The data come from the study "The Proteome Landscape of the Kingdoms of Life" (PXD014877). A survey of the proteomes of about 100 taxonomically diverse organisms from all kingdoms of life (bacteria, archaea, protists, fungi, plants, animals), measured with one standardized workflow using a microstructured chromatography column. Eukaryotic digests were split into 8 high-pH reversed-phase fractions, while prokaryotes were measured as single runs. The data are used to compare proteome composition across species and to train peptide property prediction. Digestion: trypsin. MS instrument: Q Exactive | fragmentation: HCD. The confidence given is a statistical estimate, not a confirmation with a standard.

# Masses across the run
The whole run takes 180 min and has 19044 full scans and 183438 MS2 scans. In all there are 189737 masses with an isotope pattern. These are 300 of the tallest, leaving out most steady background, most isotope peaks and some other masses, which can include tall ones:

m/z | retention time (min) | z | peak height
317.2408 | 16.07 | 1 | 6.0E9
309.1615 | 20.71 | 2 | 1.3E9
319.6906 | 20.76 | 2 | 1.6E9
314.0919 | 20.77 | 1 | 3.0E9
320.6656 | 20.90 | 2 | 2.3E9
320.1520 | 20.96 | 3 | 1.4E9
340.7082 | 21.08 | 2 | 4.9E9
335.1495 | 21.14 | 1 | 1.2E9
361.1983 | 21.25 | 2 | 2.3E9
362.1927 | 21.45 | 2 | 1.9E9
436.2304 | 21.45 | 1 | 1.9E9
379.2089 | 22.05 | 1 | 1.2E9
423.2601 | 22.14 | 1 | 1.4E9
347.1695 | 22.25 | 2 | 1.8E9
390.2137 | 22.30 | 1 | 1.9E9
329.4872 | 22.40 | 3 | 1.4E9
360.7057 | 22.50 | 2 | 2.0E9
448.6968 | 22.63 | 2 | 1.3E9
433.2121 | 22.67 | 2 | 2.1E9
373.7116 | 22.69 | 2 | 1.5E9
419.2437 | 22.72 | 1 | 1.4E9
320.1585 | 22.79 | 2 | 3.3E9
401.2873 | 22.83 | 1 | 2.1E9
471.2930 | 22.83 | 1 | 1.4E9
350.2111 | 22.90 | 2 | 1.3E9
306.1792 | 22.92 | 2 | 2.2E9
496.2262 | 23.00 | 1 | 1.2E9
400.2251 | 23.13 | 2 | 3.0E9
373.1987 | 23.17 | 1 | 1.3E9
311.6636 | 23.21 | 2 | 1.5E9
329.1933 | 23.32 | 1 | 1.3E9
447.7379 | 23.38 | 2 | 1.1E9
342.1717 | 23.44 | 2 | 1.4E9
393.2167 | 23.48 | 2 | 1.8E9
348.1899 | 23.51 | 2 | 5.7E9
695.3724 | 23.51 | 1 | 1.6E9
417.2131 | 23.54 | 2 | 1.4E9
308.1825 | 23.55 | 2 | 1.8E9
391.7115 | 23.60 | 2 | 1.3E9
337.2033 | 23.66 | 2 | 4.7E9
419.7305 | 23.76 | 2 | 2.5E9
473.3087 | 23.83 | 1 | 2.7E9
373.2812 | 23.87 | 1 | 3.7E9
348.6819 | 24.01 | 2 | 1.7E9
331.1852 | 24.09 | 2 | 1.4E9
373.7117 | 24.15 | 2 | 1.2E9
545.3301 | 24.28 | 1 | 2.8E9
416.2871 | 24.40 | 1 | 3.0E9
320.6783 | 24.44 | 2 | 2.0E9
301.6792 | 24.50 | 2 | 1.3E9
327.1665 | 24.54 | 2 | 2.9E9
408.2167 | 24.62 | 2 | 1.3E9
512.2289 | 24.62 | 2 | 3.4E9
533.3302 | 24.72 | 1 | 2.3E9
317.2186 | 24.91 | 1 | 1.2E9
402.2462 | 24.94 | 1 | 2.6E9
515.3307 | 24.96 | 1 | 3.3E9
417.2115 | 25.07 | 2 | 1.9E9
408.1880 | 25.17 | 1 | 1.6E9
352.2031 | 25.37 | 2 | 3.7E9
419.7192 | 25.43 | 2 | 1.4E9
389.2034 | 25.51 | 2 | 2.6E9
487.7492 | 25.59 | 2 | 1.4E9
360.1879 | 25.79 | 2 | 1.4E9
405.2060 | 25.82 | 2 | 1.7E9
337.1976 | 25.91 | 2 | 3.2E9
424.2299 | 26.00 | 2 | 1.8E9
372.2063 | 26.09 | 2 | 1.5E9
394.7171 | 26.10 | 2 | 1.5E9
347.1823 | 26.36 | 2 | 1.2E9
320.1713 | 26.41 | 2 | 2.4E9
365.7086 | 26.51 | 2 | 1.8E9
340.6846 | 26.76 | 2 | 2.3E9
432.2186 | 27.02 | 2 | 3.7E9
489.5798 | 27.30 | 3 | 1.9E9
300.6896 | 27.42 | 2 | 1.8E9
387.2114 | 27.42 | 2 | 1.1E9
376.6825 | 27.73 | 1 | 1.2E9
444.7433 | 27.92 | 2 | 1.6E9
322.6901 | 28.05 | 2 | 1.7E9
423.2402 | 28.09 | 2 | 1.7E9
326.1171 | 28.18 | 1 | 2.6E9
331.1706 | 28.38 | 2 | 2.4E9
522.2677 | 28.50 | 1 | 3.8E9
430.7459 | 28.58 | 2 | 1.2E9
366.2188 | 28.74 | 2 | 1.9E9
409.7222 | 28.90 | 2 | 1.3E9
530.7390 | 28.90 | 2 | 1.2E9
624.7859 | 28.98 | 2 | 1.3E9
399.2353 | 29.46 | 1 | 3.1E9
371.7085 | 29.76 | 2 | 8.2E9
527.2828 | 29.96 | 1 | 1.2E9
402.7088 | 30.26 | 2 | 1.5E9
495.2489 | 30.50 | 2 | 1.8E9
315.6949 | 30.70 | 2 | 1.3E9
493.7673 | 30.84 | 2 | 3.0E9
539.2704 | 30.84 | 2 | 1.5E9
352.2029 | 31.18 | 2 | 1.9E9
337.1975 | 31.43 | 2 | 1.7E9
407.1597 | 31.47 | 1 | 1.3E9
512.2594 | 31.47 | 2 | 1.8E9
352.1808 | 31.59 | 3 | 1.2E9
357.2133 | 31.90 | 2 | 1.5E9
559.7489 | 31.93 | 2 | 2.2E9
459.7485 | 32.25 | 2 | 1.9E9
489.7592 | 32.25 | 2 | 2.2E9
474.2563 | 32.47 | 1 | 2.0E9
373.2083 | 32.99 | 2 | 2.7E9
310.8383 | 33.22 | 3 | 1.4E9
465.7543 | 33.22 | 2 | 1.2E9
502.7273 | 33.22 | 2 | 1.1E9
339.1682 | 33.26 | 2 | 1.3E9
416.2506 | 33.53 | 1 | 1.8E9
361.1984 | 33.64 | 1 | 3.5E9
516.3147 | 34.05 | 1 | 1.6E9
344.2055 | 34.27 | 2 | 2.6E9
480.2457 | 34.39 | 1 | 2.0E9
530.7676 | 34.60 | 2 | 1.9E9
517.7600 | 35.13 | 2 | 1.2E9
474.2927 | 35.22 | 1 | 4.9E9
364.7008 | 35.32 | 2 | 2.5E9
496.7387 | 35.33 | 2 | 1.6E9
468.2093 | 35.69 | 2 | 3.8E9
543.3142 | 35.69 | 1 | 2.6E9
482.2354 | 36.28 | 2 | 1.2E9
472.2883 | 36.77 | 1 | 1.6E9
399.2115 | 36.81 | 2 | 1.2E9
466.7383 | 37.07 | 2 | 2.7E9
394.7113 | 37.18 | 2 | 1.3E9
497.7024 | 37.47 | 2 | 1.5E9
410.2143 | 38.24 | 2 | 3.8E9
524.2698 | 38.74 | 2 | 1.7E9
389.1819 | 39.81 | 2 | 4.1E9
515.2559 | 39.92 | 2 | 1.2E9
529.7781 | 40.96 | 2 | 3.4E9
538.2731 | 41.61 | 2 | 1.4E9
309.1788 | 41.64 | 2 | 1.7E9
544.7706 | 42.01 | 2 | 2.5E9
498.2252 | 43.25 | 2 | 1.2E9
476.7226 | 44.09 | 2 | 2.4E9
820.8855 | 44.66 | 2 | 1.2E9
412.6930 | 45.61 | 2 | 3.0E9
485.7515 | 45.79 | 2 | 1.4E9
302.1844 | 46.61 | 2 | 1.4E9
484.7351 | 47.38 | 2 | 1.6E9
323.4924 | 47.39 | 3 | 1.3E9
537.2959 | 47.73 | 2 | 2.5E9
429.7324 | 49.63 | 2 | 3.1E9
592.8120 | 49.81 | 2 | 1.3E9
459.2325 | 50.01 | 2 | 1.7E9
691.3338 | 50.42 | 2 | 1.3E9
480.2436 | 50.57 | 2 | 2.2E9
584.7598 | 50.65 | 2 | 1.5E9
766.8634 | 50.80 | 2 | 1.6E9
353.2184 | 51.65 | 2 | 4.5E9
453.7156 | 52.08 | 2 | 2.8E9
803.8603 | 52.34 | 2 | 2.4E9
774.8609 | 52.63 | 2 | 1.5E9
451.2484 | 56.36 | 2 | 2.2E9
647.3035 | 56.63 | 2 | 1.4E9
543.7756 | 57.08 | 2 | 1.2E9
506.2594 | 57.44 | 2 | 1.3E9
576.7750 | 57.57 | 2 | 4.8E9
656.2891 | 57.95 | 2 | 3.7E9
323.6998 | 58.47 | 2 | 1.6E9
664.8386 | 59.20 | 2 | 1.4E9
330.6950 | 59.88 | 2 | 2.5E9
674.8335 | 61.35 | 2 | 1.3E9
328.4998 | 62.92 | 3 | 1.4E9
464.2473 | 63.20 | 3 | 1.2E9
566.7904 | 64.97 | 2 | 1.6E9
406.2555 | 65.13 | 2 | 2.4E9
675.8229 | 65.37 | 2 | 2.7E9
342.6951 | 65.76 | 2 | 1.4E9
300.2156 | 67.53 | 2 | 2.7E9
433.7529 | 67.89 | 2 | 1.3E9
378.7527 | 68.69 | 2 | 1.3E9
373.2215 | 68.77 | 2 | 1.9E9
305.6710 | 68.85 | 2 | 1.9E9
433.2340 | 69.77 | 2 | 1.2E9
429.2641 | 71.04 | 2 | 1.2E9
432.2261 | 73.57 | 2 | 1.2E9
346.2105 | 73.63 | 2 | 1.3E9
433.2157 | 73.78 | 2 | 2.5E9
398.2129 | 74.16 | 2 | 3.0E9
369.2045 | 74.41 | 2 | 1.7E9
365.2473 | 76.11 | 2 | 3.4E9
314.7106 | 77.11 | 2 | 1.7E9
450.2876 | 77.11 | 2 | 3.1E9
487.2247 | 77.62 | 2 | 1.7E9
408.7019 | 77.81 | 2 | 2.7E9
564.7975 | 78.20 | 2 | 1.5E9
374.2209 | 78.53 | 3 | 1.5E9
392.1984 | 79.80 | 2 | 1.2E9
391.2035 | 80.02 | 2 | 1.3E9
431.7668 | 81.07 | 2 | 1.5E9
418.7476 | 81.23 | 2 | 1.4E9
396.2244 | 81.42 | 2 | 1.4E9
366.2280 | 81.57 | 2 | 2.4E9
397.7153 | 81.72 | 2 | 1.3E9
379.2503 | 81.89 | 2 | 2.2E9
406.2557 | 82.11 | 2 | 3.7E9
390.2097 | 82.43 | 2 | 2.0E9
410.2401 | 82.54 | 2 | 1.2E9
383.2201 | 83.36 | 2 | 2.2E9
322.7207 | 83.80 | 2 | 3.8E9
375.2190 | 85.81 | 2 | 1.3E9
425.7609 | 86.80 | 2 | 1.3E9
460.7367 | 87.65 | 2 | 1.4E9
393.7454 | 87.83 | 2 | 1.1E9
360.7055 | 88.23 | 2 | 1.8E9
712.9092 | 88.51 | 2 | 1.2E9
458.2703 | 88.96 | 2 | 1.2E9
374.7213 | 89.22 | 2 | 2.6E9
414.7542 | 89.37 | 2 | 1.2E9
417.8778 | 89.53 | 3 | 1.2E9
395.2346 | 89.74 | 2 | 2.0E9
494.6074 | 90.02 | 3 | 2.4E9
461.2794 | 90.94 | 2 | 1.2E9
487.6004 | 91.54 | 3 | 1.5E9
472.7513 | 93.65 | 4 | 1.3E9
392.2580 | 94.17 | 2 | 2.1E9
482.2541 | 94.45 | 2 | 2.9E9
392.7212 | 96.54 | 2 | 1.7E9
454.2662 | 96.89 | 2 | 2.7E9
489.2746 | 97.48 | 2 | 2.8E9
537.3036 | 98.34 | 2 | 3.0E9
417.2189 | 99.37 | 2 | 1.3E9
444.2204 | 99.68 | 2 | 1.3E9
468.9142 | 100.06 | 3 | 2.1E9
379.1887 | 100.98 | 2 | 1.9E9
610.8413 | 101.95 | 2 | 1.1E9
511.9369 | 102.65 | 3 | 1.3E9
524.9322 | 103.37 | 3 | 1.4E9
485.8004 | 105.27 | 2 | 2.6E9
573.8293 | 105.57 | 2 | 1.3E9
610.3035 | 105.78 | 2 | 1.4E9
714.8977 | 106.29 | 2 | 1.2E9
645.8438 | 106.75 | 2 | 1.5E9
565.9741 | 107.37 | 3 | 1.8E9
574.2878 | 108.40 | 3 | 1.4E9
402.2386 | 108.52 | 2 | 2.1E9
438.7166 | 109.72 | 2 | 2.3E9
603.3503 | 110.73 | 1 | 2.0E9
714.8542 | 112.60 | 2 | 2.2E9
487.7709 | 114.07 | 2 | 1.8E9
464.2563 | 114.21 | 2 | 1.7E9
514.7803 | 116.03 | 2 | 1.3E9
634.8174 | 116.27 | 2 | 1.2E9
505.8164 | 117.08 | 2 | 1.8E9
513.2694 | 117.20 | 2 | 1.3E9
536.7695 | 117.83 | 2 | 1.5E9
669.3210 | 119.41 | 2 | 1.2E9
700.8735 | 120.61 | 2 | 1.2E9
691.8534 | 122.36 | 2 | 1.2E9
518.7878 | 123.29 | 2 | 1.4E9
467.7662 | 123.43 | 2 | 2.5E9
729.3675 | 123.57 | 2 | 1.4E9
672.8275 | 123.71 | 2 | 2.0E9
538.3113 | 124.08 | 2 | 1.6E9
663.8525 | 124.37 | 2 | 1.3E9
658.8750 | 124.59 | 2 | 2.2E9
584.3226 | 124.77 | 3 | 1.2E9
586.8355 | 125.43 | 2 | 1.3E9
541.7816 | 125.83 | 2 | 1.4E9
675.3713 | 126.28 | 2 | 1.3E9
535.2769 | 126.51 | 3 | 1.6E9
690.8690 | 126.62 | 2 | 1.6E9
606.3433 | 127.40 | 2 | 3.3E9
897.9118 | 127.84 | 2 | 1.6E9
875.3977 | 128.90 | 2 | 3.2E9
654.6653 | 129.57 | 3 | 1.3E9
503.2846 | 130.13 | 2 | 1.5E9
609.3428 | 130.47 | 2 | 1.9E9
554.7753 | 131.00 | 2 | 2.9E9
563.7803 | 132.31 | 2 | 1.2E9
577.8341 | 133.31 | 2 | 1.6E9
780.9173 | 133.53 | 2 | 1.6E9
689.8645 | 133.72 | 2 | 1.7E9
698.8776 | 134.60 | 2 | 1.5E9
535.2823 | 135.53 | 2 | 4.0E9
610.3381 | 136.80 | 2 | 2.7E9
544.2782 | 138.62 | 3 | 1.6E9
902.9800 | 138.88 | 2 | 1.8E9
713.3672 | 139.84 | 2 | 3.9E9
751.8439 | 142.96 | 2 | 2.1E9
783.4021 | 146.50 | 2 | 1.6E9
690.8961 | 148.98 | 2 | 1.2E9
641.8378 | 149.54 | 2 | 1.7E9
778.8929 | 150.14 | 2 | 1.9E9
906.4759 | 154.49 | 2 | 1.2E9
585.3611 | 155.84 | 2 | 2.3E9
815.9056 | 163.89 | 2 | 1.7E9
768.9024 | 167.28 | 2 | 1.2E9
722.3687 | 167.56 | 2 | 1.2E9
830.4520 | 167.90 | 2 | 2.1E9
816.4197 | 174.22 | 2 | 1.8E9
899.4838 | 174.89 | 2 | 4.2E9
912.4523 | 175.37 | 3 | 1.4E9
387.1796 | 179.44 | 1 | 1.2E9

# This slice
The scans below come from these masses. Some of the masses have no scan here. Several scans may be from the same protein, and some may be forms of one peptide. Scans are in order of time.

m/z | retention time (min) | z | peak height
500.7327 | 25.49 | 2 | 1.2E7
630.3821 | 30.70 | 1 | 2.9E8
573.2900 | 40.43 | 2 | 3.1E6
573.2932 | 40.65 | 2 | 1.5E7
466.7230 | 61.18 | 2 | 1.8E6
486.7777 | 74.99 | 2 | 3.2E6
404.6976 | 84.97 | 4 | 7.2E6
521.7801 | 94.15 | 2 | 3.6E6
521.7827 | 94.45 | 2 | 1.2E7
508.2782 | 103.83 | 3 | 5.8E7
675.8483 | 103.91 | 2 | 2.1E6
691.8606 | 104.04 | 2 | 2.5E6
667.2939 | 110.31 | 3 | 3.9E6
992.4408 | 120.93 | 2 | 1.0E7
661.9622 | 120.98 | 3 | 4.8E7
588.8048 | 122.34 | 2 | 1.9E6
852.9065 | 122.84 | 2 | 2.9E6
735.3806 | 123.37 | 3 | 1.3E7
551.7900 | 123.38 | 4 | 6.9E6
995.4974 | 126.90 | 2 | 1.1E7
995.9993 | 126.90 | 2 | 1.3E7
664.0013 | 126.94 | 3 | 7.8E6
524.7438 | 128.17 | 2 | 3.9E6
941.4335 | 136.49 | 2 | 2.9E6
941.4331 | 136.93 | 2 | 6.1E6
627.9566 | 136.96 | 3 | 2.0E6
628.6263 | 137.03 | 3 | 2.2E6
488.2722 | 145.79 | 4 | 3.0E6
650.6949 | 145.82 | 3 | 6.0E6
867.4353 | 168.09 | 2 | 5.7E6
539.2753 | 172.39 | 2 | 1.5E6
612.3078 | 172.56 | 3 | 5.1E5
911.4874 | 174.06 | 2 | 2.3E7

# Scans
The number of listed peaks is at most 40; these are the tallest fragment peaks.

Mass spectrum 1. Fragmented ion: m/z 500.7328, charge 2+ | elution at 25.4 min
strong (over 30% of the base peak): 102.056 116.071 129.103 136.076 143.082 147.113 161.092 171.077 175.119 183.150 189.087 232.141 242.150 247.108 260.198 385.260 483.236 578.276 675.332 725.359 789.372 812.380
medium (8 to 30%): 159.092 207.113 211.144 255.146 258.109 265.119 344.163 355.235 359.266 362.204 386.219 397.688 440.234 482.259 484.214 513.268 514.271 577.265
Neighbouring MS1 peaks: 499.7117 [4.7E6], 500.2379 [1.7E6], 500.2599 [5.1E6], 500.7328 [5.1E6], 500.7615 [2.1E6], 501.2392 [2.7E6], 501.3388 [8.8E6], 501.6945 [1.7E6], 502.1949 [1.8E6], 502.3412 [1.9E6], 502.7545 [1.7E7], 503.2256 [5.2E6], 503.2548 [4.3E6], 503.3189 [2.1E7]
Leading candidate: STSFSESQK (confidence 99%)
Interpreted peaks: 812.380 y7, 578.276 y5, 161.092 a2, 189.087 b2, 147.113 y1, 129.103 y1-H2O, 171.077 b2-H2O, 102.056 E immonium, 258.109 b3-H2O, 362.204 y3, 397.688 y7-H2O(2+)

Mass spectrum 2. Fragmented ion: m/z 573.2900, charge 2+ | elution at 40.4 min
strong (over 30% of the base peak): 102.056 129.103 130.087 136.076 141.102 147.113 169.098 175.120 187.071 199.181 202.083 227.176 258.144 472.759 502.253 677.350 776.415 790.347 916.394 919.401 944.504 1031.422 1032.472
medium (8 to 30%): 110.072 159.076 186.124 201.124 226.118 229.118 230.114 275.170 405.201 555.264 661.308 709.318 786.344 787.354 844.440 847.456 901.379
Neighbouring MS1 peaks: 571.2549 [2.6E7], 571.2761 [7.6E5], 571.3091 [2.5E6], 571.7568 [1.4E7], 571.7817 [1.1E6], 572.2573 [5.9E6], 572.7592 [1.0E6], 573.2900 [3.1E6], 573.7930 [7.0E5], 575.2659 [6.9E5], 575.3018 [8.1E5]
Leading candidate: SNPAVSTDVQK (confidence 90%)
Interpreted peaks: 129.103 y1-H2O, 677.350 y6, 147.113 y1, 776.415 y7, 472.759 y9(2+), 944.504 y9, 202.083 b2, 258.144 y2-NH3, 130.087 y1-NH3, 847.456 y8, 275.170 y2

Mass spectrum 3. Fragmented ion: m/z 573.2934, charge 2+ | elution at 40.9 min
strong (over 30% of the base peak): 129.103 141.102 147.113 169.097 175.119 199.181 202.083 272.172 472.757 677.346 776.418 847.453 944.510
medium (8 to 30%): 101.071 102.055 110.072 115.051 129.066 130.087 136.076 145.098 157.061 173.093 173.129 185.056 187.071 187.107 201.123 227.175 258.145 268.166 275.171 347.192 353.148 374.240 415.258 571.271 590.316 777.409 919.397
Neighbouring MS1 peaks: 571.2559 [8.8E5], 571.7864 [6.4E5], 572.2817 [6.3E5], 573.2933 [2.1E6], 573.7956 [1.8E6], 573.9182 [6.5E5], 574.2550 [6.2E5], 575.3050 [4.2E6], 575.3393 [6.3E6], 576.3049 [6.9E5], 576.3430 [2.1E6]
Same precursor as scan 2. Recurring here: scan 2's b2, y1, y2, y6, y7, y8, y9 and y9(2+).
Leading candidate: SNPAVSTDVQK (confidence 99%)
Interpreted peaks: 472.757 y9(2+), 677.346 y6, 776.418 y7, 169.097 int. PA, 129.103 y1-H2O, 141.102 int. PA-CO, 944.510 y9, 847.453 y8, 202.083 b2, 147.113 y1, 130.087 y1-NH3, 258.145 y2-NH3, 268.166 int. PAV, 275.171 y2, 187.107 int. VS, 185.056 b2-NH3, 101.071 Q immonium, 353.148 b4-NH3, 571.271 int. PAVSTD, 590.316 y5, 374.240 y3

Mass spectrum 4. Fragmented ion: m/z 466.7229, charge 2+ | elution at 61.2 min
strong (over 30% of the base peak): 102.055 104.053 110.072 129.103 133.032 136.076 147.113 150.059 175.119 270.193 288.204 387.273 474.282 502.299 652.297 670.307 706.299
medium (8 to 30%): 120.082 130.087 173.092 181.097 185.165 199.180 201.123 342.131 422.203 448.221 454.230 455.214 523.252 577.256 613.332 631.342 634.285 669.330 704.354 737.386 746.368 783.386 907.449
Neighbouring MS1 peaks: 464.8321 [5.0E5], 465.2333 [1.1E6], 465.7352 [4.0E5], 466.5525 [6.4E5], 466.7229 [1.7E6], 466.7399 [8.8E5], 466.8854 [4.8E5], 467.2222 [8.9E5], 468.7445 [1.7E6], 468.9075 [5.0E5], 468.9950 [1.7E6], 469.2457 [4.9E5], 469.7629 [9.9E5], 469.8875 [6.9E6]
Leading candidate: EAKPDELM (confidence 45%)
Interpreted peaks: 150.059 y1, 102.055 a1, 104.053 M immonium, 670.307 b6, 652.297 b6-H2O, 455.214 int. PDEL, 342.131 int. PDE, 523.252 b5-H2O, 783.386 b7, 173.092 a2

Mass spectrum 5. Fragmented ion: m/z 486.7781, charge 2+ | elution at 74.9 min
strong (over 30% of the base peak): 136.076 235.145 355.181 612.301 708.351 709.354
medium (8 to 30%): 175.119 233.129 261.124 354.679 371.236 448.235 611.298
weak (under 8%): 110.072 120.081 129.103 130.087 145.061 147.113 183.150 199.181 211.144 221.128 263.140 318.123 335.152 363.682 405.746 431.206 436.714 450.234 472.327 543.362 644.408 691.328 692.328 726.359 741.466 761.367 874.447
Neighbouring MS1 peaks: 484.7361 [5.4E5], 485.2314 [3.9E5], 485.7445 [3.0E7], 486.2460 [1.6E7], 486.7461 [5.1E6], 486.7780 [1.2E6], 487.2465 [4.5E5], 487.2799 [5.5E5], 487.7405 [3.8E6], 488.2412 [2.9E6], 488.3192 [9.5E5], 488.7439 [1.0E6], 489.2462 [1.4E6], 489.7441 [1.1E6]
Leading candidate: SGSPTALALR (confidence 90%)
Interpreted peaks: 175.119 y1, 371.236 y7(2+), 741.466 y7, 644.408 y6, 543.362 y5, 405.746 y8-H2O(2+), 145.061 b2, 472.327 y4

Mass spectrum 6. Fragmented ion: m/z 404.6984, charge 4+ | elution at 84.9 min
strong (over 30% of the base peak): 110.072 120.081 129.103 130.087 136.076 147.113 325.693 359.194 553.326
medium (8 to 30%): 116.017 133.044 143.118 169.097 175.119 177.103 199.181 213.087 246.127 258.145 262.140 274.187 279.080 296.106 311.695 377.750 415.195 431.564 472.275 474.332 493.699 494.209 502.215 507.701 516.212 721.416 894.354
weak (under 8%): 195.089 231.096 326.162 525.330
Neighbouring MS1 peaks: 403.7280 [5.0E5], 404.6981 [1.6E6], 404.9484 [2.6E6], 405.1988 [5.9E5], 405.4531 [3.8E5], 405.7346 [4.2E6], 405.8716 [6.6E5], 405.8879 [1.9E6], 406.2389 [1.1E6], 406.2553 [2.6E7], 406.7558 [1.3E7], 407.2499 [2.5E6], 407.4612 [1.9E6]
Leading candidate: C[+57.0215]YGHTQFHLIPDK (confidence 75%) or C[+57.0215]YGHTQFHLLPDK (confidence 25%)
These differ only by I and L, which have the same mass.
Interpreted peaks (top candidate): 110.072 H immonium, 359.194 y3, 147.113 y1, 136.076 Y immonium, 120.081 F immonium, 129.103 y1-H2O, 130.087 y1-NH3, 262.140 y2, 213.087 int. PD, 516.212 b8(2+), 133.044 a1, 894.354 b7, 296.106 a2, 472.275 y4, 431.564 y11(3+), 507.701 b8-NH3(2+), 195.089 int. GH

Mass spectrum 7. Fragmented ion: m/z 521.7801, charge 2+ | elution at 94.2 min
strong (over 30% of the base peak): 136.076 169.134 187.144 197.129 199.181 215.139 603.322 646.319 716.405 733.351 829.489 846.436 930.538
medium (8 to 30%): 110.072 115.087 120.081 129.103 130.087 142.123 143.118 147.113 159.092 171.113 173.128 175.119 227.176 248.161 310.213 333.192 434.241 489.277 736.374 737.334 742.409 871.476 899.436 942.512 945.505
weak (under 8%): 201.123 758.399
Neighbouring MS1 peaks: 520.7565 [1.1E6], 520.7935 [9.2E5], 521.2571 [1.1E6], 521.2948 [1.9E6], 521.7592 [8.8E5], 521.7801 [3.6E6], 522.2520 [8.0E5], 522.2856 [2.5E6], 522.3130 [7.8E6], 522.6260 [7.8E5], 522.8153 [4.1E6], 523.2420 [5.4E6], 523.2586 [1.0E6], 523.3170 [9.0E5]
Leading candidate: PVLSPDTWK (confidence 99%)
Interpreted peaks: 169.134 a2, 197.129 b2, 846.436 y7, 646.319 y5, 733.351 y6, 310.213 b3, 147.113 y1, 945.505 y8, 129.103 y1-H2O, 130.087 y1-NH3, 434.241 y3, 333.192 y2, 159.092 W immonium

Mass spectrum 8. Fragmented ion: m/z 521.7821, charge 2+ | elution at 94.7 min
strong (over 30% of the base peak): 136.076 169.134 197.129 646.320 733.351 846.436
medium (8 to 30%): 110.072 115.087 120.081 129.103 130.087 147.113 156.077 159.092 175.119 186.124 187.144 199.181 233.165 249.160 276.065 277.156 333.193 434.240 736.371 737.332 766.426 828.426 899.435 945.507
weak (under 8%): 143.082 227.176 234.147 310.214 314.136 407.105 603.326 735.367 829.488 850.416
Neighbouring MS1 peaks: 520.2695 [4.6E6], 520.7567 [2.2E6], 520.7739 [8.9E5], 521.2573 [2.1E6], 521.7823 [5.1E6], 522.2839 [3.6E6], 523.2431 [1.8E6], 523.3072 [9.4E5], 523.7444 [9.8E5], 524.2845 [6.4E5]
Same precursor as scan 7. Recurring here: that scan's b3, y1, y2, y3, y5, y6, y7 and y8.
Leading candidate: PVLSPDTWK (confidence 99%)
Interpreted peaks: 169.134 a2, 846.436 y7, 197.129 b2, 646.320 y5, 733.351 y6, 945.507 y8, 147.113 y1, 434.240 y3, 129.103 y1-H2O, 333.193 y2, 159.092 W immonium, 130.087 y1-NH3, 828.426 y7-H2O, 314.136 int. PDT, 310.214 b3

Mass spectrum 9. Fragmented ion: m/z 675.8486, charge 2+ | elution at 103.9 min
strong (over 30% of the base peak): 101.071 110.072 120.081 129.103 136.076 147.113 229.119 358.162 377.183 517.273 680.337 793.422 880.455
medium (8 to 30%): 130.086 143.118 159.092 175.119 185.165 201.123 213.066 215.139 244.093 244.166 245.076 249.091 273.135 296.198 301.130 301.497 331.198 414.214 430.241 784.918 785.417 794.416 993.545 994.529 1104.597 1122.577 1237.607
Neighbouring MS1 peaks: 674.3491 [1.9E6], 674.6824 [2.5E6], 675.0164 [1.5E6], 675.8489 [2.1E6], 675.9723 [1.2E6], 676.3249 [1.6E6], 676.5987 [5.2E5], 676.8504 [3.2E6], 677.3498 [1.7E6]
Leading candidate: IDELSLYSSPAR (confidence 99%)
Interpreted peaks: 880.455 y8, 680.337 y6, 358.162 b3, 136.076 Y immonium, 229.119 b2, 517.273 y5, 793.422 y7, 201.123 a2, 245.076 int. DE, 175.119 y1, 993.545 y9, 1237.607 y11, 1122.577 y10, 430.241 y4

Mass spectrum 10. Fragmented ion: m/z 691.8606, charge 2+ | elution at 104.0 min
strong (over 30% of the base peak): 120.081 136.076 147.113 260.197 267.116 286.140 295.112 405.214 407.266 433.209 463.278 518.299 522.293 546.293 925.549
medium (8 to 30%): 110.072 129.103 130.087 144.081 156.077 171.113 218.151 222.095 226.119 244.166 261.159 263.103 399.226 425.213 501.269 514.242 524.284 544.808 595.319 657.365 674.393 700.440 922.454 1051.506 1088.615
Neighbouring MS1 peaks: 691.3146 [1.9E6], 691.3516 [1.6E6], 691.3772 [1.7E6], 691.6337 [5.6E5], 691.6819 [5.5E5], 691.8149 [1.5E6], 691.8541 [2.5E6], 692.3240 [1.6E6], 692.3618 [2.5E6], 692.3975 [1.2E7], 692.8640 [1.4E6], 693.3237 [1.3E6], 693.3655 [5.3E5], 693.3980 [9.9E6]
Leading candidate: MYYPQQAVAIAK (confidence 85%)
Interpreted peaks: 267.116 a2, 925.549 y9, 295.112 b2, 147.113 y1, 136.076 Y immonium, 463.278 y9(2+), 129.103 y1-H2O, 130.087 y1-NH3, 700.440 y7, 218.151 y2, 1088.615 y10, 595.319 int. PQQAVA, 544.808 y10(2+), 524.284 int. PQQAV, 425.213 int. PQQA

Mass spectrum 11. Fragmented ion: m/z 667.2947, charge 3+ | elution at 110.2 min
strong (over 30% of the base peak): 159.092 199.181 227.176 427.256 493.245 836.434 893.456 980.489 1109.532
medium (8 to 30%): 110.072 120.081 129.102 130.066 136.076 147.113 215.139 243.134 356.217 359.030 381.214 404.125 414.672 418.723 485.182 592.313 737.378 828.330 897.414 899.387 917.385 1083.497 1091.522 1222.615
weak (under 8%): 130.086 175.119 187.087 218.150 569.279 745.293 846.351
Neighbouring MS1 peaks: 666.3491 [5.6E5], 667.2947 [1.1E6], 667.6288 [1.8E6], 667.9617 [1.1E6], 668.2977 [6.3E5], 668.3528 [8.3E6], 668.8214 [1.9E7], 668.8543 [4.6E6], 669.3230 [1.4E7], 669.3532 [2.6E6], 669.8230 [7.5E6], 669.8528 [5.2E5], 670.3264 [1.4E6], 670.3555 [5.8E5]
Leading candidate: HAM[+15.9949]EPYTAWC[+57.0215]QDLYAK (confidence 99%)
Interpreted peaks: 159.092 W immonium, 897.414 y7, 917.385 b8, 485.182 b4, 136.076 Y immonium, 147.113 y1, 1083.497 y8, 110.072 H immonium, 737.378 y6, 828.330 b7-H2O, 129.102 y1-H2O, 414.672 b7-H2O(2+), 381.214 y3, 404.125 int. C[+57.0215]QD, 745.293 b6, 130.086 y1-NH3, 218.150 y2, 846.351 b7

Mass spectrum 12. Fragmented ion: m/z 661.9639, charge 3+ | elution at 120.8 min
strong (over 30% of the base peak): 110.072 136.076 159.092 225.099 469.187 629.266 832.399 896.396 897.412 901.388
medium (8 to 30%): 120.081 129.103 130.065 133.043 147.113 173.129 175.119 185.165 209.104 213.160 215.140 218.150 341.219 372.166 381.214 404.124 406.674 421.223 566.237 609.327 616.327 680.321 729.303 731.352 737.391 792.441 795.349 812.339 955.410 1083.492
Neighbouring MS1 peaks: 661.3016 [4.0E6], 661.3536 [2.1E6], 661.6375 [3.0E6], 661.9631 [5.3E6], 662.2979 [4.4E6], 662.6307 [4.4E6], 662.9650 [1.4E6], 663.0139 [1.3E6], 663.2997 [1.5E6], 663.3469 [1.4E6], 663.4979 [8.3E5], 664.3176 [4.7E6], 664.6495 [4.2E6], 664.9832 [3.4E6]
Compared with scan 11, the neutral mass is about 15.99 Da lighter. Recurring here: scan 11's y1, y2, y3, y6, y7 and y8. Shifted by that mass: that scan's b4 to 469.187, b6 to 729.303, b8 to 901.388.
Leading candidate: HAMEPYTAWC[+57.0215]QDLYAK (confidence 99%)
Interpreted peaks: 159.092 W immonium, 897.412 y7, 469.187 b4, 136.076 Y immonium, 110.072 H immonium, 901.388 b8, 1083.492 y8, 729.303 b6, 147.113 y1, 812.339 b7-H2O, 737.391 y6, 129.103 y1-H2O, 406.674 b7-H2O(2+), 218.150 y2, 381.214 y3, 609.327 y5, 209.104 b2, 404.124 int. C[+57.0215]QD, 133.043 C(cam) immonium, 566.237 b5
Looks chimeric with: SHFEQWGTLTDC[+57.0215]VVM[+15.9949]R (3+, m/z 661.30): 175.119 y1, 225.099 b2, 372.166 b3, 421.223 y3, 629.266 b5, 680.321 y5, 795.349 y6, 896.396 y7

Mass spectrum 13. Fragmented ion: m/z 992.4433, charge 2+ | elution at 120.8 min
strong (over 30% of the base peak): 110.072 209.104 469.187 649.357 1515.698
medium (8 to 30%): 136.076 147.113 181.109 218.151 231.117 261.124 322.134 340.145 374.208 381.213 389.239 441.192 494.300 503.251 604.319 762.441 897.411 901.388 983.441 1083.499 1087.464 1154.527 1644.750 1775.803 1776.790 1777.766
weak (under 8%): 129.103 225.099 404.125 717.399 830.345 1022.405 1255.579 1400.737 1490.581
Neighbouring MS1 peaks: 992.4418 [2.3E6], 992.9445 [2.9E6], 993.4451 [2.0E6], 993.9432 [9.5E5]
The same neutral mass as scan 12, at another charge and at about the same time. Recurring here: scan 12's b2, b4, b8, y1, y2, y3, y7 and y8.
Leading candidate: HAMEPYTAWC[+57.0215]QDLYAK (confidence 99%)
Interpreted peaks: 209.104 b2, 469.187 b4, 110.072 H immonium, 1515.698 y12, 322.134 b3-H2O, 181.109 a2, 340.145 b3, 218.151 y2, 1775.803 y14, 261.124 int. PY, 381.213 y3, 901.388 b8, 1083.499 y8, 147.113 y1, 897.411 y7, 1087.464 b9, 441.192 a4, 983.441 precursor-H2O(2+), 1154.527 y9, 136.076 Y immonium, 1644.750 y13, 494.300 y4, 404.125 int. C[+57.0215]QD, 1255.579 y10, 1490.581 b12, 830.345 b7, 129.103 y1-H2O

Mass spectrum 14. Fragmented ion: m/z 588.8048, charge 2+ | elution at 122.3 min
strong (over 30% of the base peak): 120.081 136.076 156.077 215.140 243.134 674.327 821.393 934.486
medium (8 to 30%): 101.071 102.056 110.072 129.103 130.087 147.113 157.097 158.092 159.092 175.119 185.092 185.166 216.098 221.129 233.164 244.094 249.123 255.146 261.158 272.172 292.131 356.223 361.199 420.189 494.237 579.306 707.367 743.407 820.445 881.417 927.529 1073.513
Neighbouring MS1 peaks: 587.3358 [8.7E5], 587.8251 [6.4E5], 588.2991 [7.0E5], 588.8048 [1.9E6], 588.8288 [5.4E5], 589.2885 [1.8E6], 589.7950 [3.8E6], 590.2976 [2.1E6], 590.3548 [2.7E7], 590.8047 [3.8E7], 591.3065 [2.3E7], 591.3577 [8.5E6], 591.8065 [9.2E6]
Leading candidate: LELFYQQVH (confidence 99%)
Interpreted peaks: 243.134 b2, 215.140 a2, 120.081 F immonium, 934.486 y7, 136.076 Y immonium, 674.327 y5, 156.077 y1, 821.393 y6, 110.072 H immonium, 233.164 int. LF-CO, 255.146 y2, 102.056 E immonium, 494.237 y4-NH3, 261.158 int. LF, 420.189 int. YQQ, 101.071 Q immonium, 292.131 int. YQ

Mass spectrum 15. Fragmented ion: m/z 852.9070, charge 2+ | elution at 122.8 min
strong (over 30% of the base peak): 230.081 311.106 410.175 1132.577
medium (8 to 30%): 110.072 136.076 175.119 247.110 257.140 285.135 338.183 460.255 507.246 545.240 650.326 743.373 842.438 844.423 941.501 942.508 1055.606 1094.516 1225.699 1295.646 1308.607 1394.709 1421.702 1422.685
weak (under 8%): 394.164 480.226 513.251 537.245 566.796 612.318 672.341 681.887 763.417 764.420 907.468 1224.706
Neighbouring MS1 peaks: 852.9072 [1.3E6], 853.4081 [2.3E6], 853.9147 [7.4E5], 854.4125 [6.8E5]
Leading candidate: YM[+15.9949]VYPQTFALNADR (confidence 90%)
Interpreted peaks: 1132.577 y10, 311.106 b2, 410.175 b3, 1394.709 y12, 1295.646 y11, 175.119 y1, 136.076 Y immonium, 247.110 b2-CH4SO, 907.468 y8, 566.796 y10(2+)

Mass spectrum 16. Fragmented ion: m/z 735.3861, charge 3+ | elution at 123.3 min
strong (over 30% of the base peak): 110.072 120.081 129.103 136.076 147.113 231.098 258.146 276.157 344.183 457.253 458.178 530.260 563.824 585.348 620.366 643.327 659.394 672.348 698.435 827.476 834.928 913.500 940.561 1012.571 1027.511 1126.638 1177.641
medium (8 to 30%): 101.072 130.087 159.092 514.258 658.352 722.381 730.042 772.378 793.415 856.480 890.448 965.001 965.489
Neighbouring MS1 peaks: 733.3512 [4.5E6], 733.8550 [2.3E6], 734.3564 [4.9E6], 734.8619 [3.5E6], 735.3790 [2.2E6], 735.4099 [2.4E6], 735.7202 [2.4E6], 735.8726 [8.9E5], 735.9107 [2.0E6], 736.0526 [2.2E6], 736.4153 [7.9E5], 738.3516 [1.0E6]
Leading candidate: RLELFYQQVHEAATIEEK (confidence 90%)
Interpreted peaks: 136.076 Y immonium, 110.072 H immonium, 344.183 int. TIE, 129.103 y1-H2O, 147.113 y1, 120.081 F immonium, 834.928 b14-H2O(2+), 258.146 y2-H2O, 1027.511 y9, 659.394 b5, 276.157 y2, 1177.641 b9, 890.448 y8, 514.258 y9(2+), 793.415 b13(2+), 965.001 b16(2+), 130.087 y1-NH3, 722.381 b11(2+), 101.072 Q immonium

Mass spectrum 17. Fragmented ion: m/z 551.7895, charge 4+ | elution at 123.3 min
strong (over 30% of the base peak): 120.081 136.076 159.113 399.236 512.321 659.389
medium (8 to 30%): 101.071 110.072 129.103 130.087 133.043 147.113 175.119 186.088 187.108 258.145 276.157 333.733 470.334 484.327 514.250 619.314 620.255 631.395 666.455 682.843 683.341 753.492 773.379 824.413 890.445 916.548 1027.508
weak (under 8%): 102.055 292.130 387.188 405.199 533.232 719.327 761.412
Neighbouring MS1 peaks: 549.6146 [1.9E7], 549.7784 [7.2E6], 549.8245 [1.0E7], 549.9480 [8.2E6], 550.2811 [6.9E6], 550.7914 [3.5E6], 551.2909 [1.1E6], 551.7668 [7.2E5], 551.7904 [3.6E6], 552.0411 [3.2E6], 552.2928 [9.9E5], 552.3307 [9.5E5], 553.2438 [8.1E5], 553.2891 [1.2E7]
Same neutral mass as scan 16, at another charge and at about the same time. Recurring here: scan 16's b5, y1, y2, y8, y9 and y9(2+).
Leading candidate: RLELFYQQVHEAATIEEK (confidence 99%)
Interpreted peaks: 120.081 F immonium, 136.076 Y immonium, 512.321 b4, 659.389 b5, 399.236 b3, 147.113 y1, 631.395 a5, 110.072 H immonium, 129.103 y1-H2O, 773.379 y13(2+), 619.314 y11-NH3(2+), 1027.508 y9, 484.327 a4, 682.843 y12-H2O(2+), 130.087 y1-NH3, 258.145 y2-H2O, 890.445 y8, 276.157 y2, 101.071 Q immonium, 514.250 y9(2+), 761.412 y7, 387.188 y3-H2O, 292.130 int. YQ, 405.199 y3, 102.055 E immonium

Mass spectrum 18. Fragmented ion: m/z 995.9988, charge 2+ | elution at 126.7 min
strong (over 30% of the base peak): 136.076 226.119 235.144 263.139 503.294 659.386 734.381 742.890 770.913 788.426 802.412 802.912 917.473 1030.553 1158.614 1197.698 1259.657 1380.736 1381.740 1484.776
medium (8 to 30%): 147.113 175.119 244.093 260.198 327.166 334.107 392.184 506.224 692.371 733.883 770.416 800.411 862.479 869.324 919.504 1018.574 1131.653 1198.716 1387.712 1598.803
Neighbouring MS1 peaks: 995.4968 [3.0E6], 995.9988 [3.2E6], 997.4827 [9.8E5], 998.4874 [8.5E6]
Leading candidate: YVENPQTQLEEGVSQLR as its M+1 isotope (confidence 99%)
Interpreted peaks: 1484.776 y13, 742.890 y13(2+), 235.144 a2, 1030.553 y9, 1259.657 y11, 917.473 y8, 263.139 b2, 1158.614 y10, 136.076 Y immonium, 503.294 y4, 659.386 y6, 788.426 y7, 734.381 y13-NH3(2+), 226.119 int. PQ, 392.184 b3, 733.883 y13-H2O(2+), 770.416 y7-H2O, 506.224 b4, 1598.803 y14, 175.119 y1, 1387.712 y12, 244.093 int. EN, 327.166 int. PQT

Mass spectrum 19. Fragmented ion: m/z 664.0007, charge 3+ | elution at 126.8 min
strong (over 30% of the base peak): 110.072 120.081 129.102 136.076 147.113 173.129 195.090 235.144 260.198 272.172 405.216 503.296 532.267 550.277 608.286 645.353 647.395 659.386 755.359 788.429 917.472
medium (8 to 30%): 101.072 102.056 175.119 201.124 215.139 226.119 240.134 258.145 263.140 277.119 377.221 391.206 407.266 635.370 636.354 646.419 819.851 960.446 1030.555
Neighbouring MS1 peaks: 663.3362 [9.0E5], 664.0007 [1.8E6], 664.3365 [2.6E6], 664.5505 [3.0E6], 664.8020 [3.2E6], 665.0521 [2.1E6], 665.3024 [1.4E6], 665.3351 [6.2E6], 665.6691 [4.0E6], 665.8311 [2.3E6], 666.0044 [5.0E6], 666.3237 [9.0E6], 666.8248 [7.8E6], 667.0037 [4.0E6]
Leading candidate: YVENPQTQLEEGVSQLR (confidence 90%)
Interpreted peaks: 659.386 y6, 788.429 y7, 503.296 y4, 917.472 y8, 136.076 Y immonium, 235.144 a2, 263.140 b2, 175.119 y1, 1030.555 y9, 101.072 Q immonium, 102.056 E immonium, 960.446 b8

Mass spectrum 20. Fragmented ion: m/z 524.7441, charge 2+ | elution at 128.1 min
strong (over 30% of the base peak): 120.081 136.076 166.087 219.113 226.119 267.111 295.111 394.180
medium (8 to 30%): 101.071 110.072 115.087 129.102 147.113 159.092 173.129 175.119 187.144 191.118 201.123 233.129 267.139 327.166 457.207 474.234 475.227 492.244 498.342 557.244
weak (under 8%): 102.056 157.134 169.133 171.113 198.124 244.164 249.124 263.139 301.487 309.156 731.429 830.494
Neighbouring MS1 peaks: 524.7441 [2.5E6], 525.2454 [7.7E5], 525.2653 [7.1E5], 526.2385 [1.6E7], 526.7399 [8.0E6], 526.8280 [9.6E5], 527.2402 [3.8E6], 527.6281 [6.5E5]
Leading candidate: YMVYPQTF (confidence 98%)
Interpreted peaks: 120.081 F immonium, 295.111 b2, 136.076 Y immonium, 166.087 y1, 226.119 int. PQ, 394.180 b3, 474.234 y4-H2O, 327.166 int. PQT, 101.071 Q immonium, 492.244 y4, 557.244 b4, 309.156 int. PQT-H2O, 198.124 int. PQ-CO, 249.124 y2-H2O, 263.139 int. VY

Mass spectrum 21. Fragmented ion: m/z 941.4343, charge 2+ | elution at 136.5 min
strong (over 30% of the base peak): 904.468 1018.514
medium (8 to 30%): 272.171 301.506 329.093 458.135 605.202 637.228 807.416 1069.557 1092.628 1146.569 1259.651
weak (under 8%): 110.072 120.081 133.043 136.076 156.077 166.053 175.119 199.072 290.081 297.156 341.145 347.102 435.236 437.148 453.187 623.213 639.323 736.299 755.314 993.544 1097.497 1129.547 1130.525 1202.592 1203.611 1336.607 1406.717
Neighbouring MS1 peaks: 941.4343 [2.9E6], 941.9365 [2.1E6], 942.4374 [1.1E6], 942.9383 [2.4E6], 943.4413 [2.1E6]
Leading candidate: EGC[+57.0215]EFLQNPPAGFYPR (confidence 99%)
Interpreted peaks: 904.468 y8, 1018.514 y9, 1146.569 y10, 329.093 b3-H2O, 1259.651 y11, 458.135 b4-H2O, 807.416 y7, 272.171 y2, 605.202 b5-H2O, 347.102 b3, 736.299 b6, 639.323 y5, 290.081 int. C[+57.0215]E, 435.236 y3, 1406.717 y12, 437.148 int. C[+57.0215]EF, 120.081 F immonium, 1129.547 y10-NH3, 623.213 b5, 175.119 y1, 133.043 C(cam) immonium, 136.076 Y immonium

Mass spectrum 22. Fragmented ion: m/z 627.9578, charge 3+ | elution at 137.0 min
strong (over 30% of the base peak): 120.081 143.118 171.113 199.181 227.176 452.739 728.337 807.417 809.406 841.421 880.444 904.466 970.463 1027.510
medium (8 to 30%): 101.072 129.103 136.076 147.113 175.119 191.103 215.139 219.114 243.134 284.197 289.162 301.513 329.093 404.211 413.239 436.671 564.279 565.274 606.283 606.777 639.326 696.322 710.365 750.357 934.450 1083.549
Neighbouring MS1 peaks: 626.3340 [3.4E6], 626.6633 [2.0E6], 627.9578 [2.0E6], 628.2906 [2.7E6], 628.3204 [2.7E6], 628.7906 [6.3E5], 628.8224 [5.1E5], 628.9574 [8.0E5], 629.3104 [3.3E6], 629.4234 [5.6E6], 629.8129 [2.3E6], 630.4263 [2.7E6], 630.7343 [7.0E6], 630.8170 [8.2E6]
Same neutral mass as scan 21, at another charge and at about the same time. The peaks in common include scan 21's y1, y5, y7 and y8.
Leading candidate: EGC[+57.0215]EFLQNPPAGFYPR (confidence 90%)
Interpreted peaks: 120.081 F immonium, 807.417 y7, 452.739 y8(2+), 904.466 y8, 565.274 y4-NH3, 136.076 Y immonium, 175.119 y1, 329.093 b3-H2O, 710.365 y6, 639.326 y5, 101.072 Q immonium, 404.211 y7(2+)

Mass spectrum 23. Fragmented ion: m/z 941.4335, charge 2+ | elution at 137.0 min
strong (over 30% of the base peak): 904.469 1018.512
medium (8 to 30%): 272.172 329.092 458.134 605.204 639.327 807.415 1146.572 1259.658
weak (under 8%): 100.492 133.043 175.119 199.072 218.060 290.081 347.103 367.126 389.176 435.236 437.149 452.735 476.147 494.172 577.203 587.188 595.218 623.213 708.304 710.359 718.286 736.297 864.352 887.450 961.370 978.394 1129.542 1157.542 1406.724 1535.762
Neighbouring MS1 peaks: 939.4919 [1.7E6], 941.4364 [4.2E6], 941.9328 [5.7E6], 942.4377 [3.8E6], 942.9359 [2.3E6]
Same neutral mass as scan 22, in a different charge state and at about the same time. Shared peaks include scan 22's y1, y5, y6, y7, y8 and y8(2+).
Leading candidate: EGC[+57.0215]EFLQNPPAGFYPR (confidence 99%)
Interpreted peaks: 904.469 y8, 1018.512 y9, 1146.572 y10, 1259.658 y11, 458.134 b4-H2O, 329.092 b3-H2O, 272.172 y2, 807.415 y7, 605.204 b5-H2O, 639.327 y5, 347.103 b3, 623.213 b5, 1406.724 y12, 435.236 y3, 1129.542 y10-NH3, 437.149 int. C[+57.0215]EF, 736.297 b6, 290.081 int. C[+57.0215]E, 476.147 b4, 864.352 b7, 961.370 b8-NH3, 133.043 C(cam) immonium, 718.286 b6-H2O, 708.304 a6, 887.450 y8-NH3, 978.394 b8, 452.735 y8(2+), 1535.762 y13, 710.359 y6, 595.218 a5, 175.119 y1, 218.060 int. GC[+57.0215], 494.172 int. GC[+57.0215]EF

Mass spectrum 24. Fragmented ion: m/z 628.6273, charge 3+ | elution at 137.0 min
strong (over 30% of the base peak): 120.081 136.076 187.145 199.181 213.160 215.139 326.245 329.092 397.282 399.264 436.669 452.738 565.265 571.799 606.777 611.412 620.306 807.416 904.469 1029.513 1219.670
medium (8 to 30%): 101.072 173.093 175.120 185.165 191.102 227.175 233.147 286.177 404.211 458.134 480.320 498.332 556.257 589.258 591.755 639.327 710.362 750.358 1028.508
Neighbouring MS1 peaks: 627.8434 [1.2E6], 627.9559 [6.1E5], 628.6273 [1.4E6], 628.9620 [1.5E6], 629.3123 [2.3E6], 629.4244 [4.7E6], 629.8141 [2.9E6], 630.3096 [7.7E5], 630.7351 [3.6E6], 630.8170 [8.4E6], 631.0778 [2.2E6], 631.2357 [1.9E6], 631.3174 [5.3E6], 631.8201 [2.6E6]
Leading candidate: EGC[+57.0215]EFLQNPPAGFYPR as its M+2 isotope (confidence 90%)
Interpreted peaks: 120.081 F immonium, 807.416 y7, 452.738 y8(2+), 904.469 y8, 329.092 b3-H2O, 136.076 Y immonium, 175.120 y1, 404.211 y7(2+), 101.072 Q immonium, 639.327 y5, 710.362 y6, 458.134 b4-H2O

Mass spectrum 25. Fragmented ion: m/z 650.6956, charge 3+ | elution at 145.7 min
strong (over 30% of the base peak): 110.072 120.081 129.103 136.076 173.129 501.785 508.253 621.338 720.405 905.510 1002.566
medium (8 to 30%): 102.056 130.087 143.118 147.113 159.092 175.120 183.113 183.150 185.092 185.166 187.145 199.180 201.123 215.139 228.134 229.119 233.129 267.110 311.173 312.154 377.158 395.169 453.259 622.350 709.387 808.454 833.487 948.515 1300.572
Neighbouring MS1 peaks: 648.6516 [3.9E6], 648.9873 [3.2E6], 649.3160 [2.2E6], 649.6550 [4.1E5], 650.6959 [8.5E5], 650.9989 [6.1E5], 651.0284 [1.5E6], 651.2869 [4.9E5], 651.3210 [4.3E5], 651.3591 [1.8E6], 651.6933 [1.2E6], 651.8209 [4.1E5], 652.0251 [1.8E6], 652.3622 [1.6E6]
Leading candidate: HEQILVLDPPTDLK[+57.0215]FK (confidence 70%)
Interpreted peaks: 501.785 y8(2+), 621.338 b5, 1002.566 y8, 120.081 F immonium, 720.405 b6, 508.253 b4, 905.510 y7, 129.103 y1-H2O, 110.072 H immonium, 948.515 b8, 453.259 y7(2+), 147.113 y1, 311.173 b5(2+), 201.123 int. LD-CO, 130.087 y1-NH3, 229.119 int. LD, 102.056 E immonium, 395.169 b3, 267.110 b2, 709.387 int. PPTDLK[+57.0215], 808.454 y6, 377.158 b3-H2O, 833.487 b7

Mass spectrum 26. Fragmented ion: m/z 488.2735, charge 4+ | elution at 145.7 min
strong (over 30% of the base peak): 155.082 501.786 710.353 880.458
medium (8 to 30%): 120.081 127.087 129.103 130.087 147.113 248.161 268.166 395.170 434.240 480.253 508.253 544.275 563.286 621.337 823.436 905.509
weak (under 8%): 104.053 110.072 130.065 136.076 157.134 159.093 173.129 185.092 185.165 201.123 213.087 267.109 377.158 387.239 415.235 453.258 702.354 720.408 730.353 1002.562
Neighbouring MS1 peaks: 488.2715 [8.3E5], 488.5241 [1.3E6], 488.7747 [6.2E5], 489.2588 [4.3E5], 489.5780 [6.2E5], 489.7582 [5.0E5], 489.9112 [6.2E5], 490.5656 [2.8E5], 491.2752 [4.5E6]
Leading candidate: HEQILVLDPPTDLK[+57.0215]FK (confidence 65%)
Interpreted peaks: 501.786 y8(2+), 508.253 b4, 147.113 y1, 129.103 y1-H2O, 120.081 F immonium, 130.087 y1-NH3, 621.337 b5, 905.509 y7, 395.170 b3, 110.072 H immonium, 1002.562 y8, 453.258 y7(2+), 377.158 b3-H2O, 720.408 b6, 267.109 b2

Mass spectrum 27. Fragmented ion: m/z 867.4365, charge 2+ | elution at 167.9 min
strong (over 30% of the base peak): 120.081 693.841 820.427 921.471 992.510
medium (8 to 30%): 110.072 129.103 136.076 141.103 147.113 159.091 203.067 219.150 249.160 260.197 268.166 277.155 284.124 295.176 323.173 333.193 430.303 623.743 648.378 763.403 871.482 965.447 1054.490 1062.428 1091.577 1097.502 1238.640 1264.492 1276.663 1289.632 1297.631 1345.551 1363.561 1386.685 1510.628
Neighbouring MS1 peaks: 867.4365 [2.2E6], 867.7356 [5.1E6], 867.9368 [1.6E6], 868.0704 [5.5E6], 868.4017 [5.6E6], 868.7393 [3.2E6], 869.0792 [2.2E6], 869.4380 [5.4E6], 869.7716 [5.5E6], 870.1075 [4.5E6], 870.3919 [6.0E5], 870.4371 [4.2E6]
Leading candidate: IYAPPNISDMEAVWK (confidence 85%)
Interpreted peaks: 693.841 y12(2+), 147.113 y1, 136.076 Y immonium, 249.160 a2, 277.155 b2, 1289.632 y11, 333.193 y2, 1386.685 y12, 159.091 W immonium, 965.447 y8, 129.103 y1-H2O

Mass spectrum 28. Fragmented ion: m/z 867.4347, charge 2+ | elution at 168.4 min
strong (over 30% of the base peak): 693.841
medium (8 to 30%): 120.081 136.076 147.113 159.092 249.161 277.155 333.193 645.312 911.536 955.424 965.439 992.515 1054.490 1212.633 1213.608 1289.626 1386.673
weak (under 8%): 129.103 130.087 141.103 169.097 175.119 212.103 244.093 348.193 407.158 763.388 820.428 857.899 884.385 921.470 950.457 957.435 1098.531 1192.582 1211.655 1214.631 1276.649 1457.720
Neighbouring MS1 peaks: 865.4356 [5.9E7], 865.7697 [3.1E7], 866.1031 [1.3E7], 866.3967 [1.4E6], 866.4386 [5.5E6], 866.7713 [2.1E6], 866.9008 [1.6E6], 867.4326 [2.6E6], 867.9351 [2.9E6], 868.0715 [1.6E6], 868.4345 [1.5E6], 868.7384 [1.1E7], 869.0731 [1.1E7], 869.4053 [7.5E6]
Same precursor as scan 27. Recurring here: scan 27's b2, y1, y2, y8, y11, y12 and y12(2+).
Leading candidate: IYAPPNISDMEAVWK (confidence 99%)
Interpreted peaks: 693.841 y12(2+), 277.155 b2, 1289.626 y11, 333.193 y2, 249.161 a2, 1386.673 y12, 136.076 Y immonium, 147.113 y1, 965.439 y8, 645.312 y11(2+), 159.092 W immonium, 129.103 y1-H2O, 141.103 int. AP-CO, 169.097 int. AP, 212.103 int. PN, 1457.720 y13, 763.388 y6, 348.193 b3, 130.087 y1-NH3, 1192.582 y10

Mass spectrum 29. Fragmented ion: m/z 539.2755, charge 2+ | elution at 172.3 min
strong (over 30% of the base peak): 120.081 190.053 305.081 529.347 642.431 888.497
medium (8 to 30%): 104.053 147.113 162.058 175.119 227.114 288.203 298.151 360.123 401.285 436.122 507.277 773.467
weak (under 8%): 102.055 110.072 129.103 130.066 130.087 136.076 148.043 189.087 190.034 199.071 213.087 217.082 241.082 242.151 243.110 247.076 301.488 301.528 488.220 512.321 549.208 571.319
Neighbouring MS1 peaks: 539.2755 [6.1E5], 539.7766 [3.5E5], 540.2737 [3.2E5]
Leading candidate: [+42.0106]-M[+15.9949]DMLQILR (confidence 99%)
Interpreted peaks: 888.497 y7, 190.053 b1, 305.081 b2, 642.431 y5, 529.347 y4, 175.119 y1, 773.467 y6, 401.285 y3, 288.203 y2, 104.053 M immonium, 436.122 b3, 162.058 a1, 507.277 precursor-CH4SO(2+), 247.076 int. DM, 549.208 b4, 241.082 b2-CH4SO, 488.220 int. DMLQ, 242.151 int. LQ, 512.321 y4-NH3

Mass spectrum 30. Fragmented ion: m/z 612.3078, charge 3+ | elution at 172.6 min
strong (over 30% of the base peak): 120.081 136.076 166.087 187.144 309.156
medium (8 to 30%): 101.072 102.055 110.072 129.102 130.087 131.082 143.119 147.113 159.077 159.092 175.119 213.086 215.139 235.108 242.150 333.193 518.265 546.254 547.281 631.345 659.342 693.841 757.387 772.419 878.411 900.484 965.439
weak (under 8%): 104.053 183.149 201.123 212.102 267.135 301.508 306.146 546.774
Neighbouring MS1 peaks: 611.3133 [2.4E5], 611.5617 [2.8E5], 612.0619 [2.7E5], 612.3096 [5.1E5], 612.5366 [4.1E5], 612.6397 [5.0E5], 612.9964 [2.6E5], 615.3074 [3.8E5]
Relative to scan 27, the neutral mass is about 101.04 Da heavier. The peaks in common include that scan's y1, y2, y8 and y12(2+).
Leading candidate: TIYAPPNISDMEAVWK (confidence 90%)
Interpreted peaks: 187.144 a2, 136.076 Y immonium, 309.156 int. PPN, 333.193 y2, 147.113 y1, 693.841 y12(2+), 965.439 y8, 215.139 b2, 159.092 W immonium, 129.102 y1-H2O, 130.087 y1-NH3, 878.411 y7, 757.387 b7, 102.055 E immonium, 104.053 M immonium

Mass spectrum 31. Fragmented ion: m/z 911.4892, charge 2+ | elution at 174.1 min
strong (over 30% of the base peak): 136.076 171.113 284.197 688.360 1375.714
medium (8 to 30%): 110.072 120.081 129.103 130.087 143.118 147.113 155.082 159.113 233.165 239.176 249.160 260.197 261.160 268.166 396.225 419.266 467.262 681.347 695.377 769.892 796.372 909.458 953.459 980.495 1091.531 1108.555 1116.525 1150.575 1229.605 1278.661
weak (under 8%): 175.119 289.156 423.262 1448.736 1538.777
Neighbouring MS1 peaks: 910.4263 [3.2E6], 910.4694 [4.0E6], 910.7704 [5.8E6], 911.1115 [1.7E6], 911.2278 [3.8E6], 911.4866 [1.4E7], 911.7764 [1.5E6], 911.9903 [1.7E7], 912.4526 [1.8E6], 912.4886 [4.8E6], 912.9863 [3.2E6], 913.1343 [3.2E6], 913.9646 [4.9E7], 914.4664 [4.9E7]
Leading candidate: FIIANLEDQIEVVYR (confidence 75%)
Interpreted peaks: 136.076 Y immonium, 120.081 F immonium, 261.160 b2, 233.165 a2, 1150.575 y9, 175.119 y1, 1448.736 y12

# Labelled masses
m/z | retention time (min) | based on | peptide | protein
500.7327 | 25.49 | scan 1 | STSFSESQK | CHAMP1
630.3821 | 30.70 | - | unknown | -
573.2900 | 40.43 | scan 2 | SNPAVSTDVQK | CHAMP1
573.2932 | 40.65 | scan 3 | SNPAVSTDVQK | CHAMP1
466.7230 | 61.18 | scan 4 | EAKPDELM (only a guess) | VAPA, if the peptide is right
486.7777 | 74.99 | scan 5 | SGSPTALALR | VAPA
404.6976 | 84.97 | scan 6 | C[+57.0215]YGHTQFHLIPDK (I or L uncertain) | MRPS30
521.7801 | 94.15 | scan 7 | PVLSPDTWK | CHAMP1
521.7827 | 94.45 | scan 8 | PVLSPDTWK | CHAMP1
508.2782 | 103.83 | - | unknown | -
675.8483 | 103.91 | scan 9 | IDELSLYSSPAR | APOO
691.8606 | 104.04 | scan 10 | MYYPQQAVAIAK | APOO
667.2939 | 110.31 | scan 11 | HAM[+15.9949]EPYTAWC[+57.0215]QDLYAK | APOO
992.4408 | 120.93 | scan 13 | HAMEPYTAWC[+57.0215]QDLYAK | APOO
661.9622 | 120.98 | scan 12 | HAMEPYTAWC[+57.0215]QDLYAK | APOO
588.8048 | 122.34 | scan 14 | LELFYQQVH | MRPS30
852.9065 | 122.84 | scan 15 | YM[+15.9949]VYPQTFALNADR | MRPS30
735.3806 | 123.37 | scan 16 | RLELFYQQVHEAATIEEK | MRPS30
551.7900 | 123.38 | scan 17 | RLELFYQQVHEAATIEEK | MRPS30
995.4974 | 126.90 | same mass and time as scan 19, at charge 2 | YVENPQTQLEEGVSQLR | APOO
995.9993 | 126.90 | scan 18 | YVENPQTQLEEGVSQLR as its M+1 isotope | APOO
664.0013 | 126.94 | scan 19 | YVENPQTQLEEGVSQLR | APOO
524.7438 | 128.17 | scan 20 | YMVYPQTF | MRPS30
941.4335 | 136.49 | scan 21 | EGC[+57.0215]EFLQNPPAGFYPR | APOO
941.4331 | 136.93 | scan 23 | EGC[+57.0215]EFLQNPPAGFYPR | APOO
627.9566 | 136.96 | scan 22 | EGC[+57.0215]EFLQNPPAGFYPR | APOO
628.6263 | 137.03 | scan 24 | EGC[+57.0215]EFLQNPPAGFYPR as its M+2 isotope | APOO
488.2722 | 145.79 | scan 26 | HEQILVLDPPTDLK[+57.0215]FK (uncertain) | VAPA, if the peptide is right
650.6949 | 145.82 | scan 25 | HEQILVLDPPTDLK[+57.0215]FK (uncertain) | VAPA, if the peptide is right
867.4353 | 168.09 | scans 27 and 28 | IYAPPNISDMEAVWK | VAPA
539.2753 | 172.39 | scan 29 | [+42.0106]-M[+15.9949]DMLQILR | CHAMP1
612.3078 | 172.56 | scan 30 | TIYAPPNISDMEAVWK | VAPA
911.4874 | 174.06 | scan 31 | FIIANLEDQIEVVYR (uncertain) | MRPS30, if the peptide is right

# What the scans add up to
- Scans 1, 2, 3, 7, 8 and 29: 4 peptides of Chromosome alignment-maintaining phosphoprotein 1 (CHAMP1, A0A8V0YM97). These scans cover residues 1-8, 406-414, 436-444 and 531-541 of its 948 residues.
- Scans 5, 27, 28 and 30: 3 peptides of Vesicle-associated membrane protein-associated protein A (VAPA, A0A8V0X9V1). These scans cover residues 137-152 and 251-260 of its 288 residues. Scans 4, 25 and 26 may belong here too.
- Scans 6, 14, 15, 16, 17 and 20: 5 peptides of Mitochondrial ribosomal protein S30 (MRPS30, A0A8V0Y9J9). These scans cover residues 52-69, 81-94 and 326-338 of its 465 residues. Scan 31 may belong here too.
- Scans 9, 10, 11, 12, 13, 18, 19, 21, 22, 23 and 24: 5 peptides of MICOS complex subunit (APOO, A0A8V0XJD6). These scans cover residues 58-69, 73-105, 119-134 and 170-181 of its 239 residues.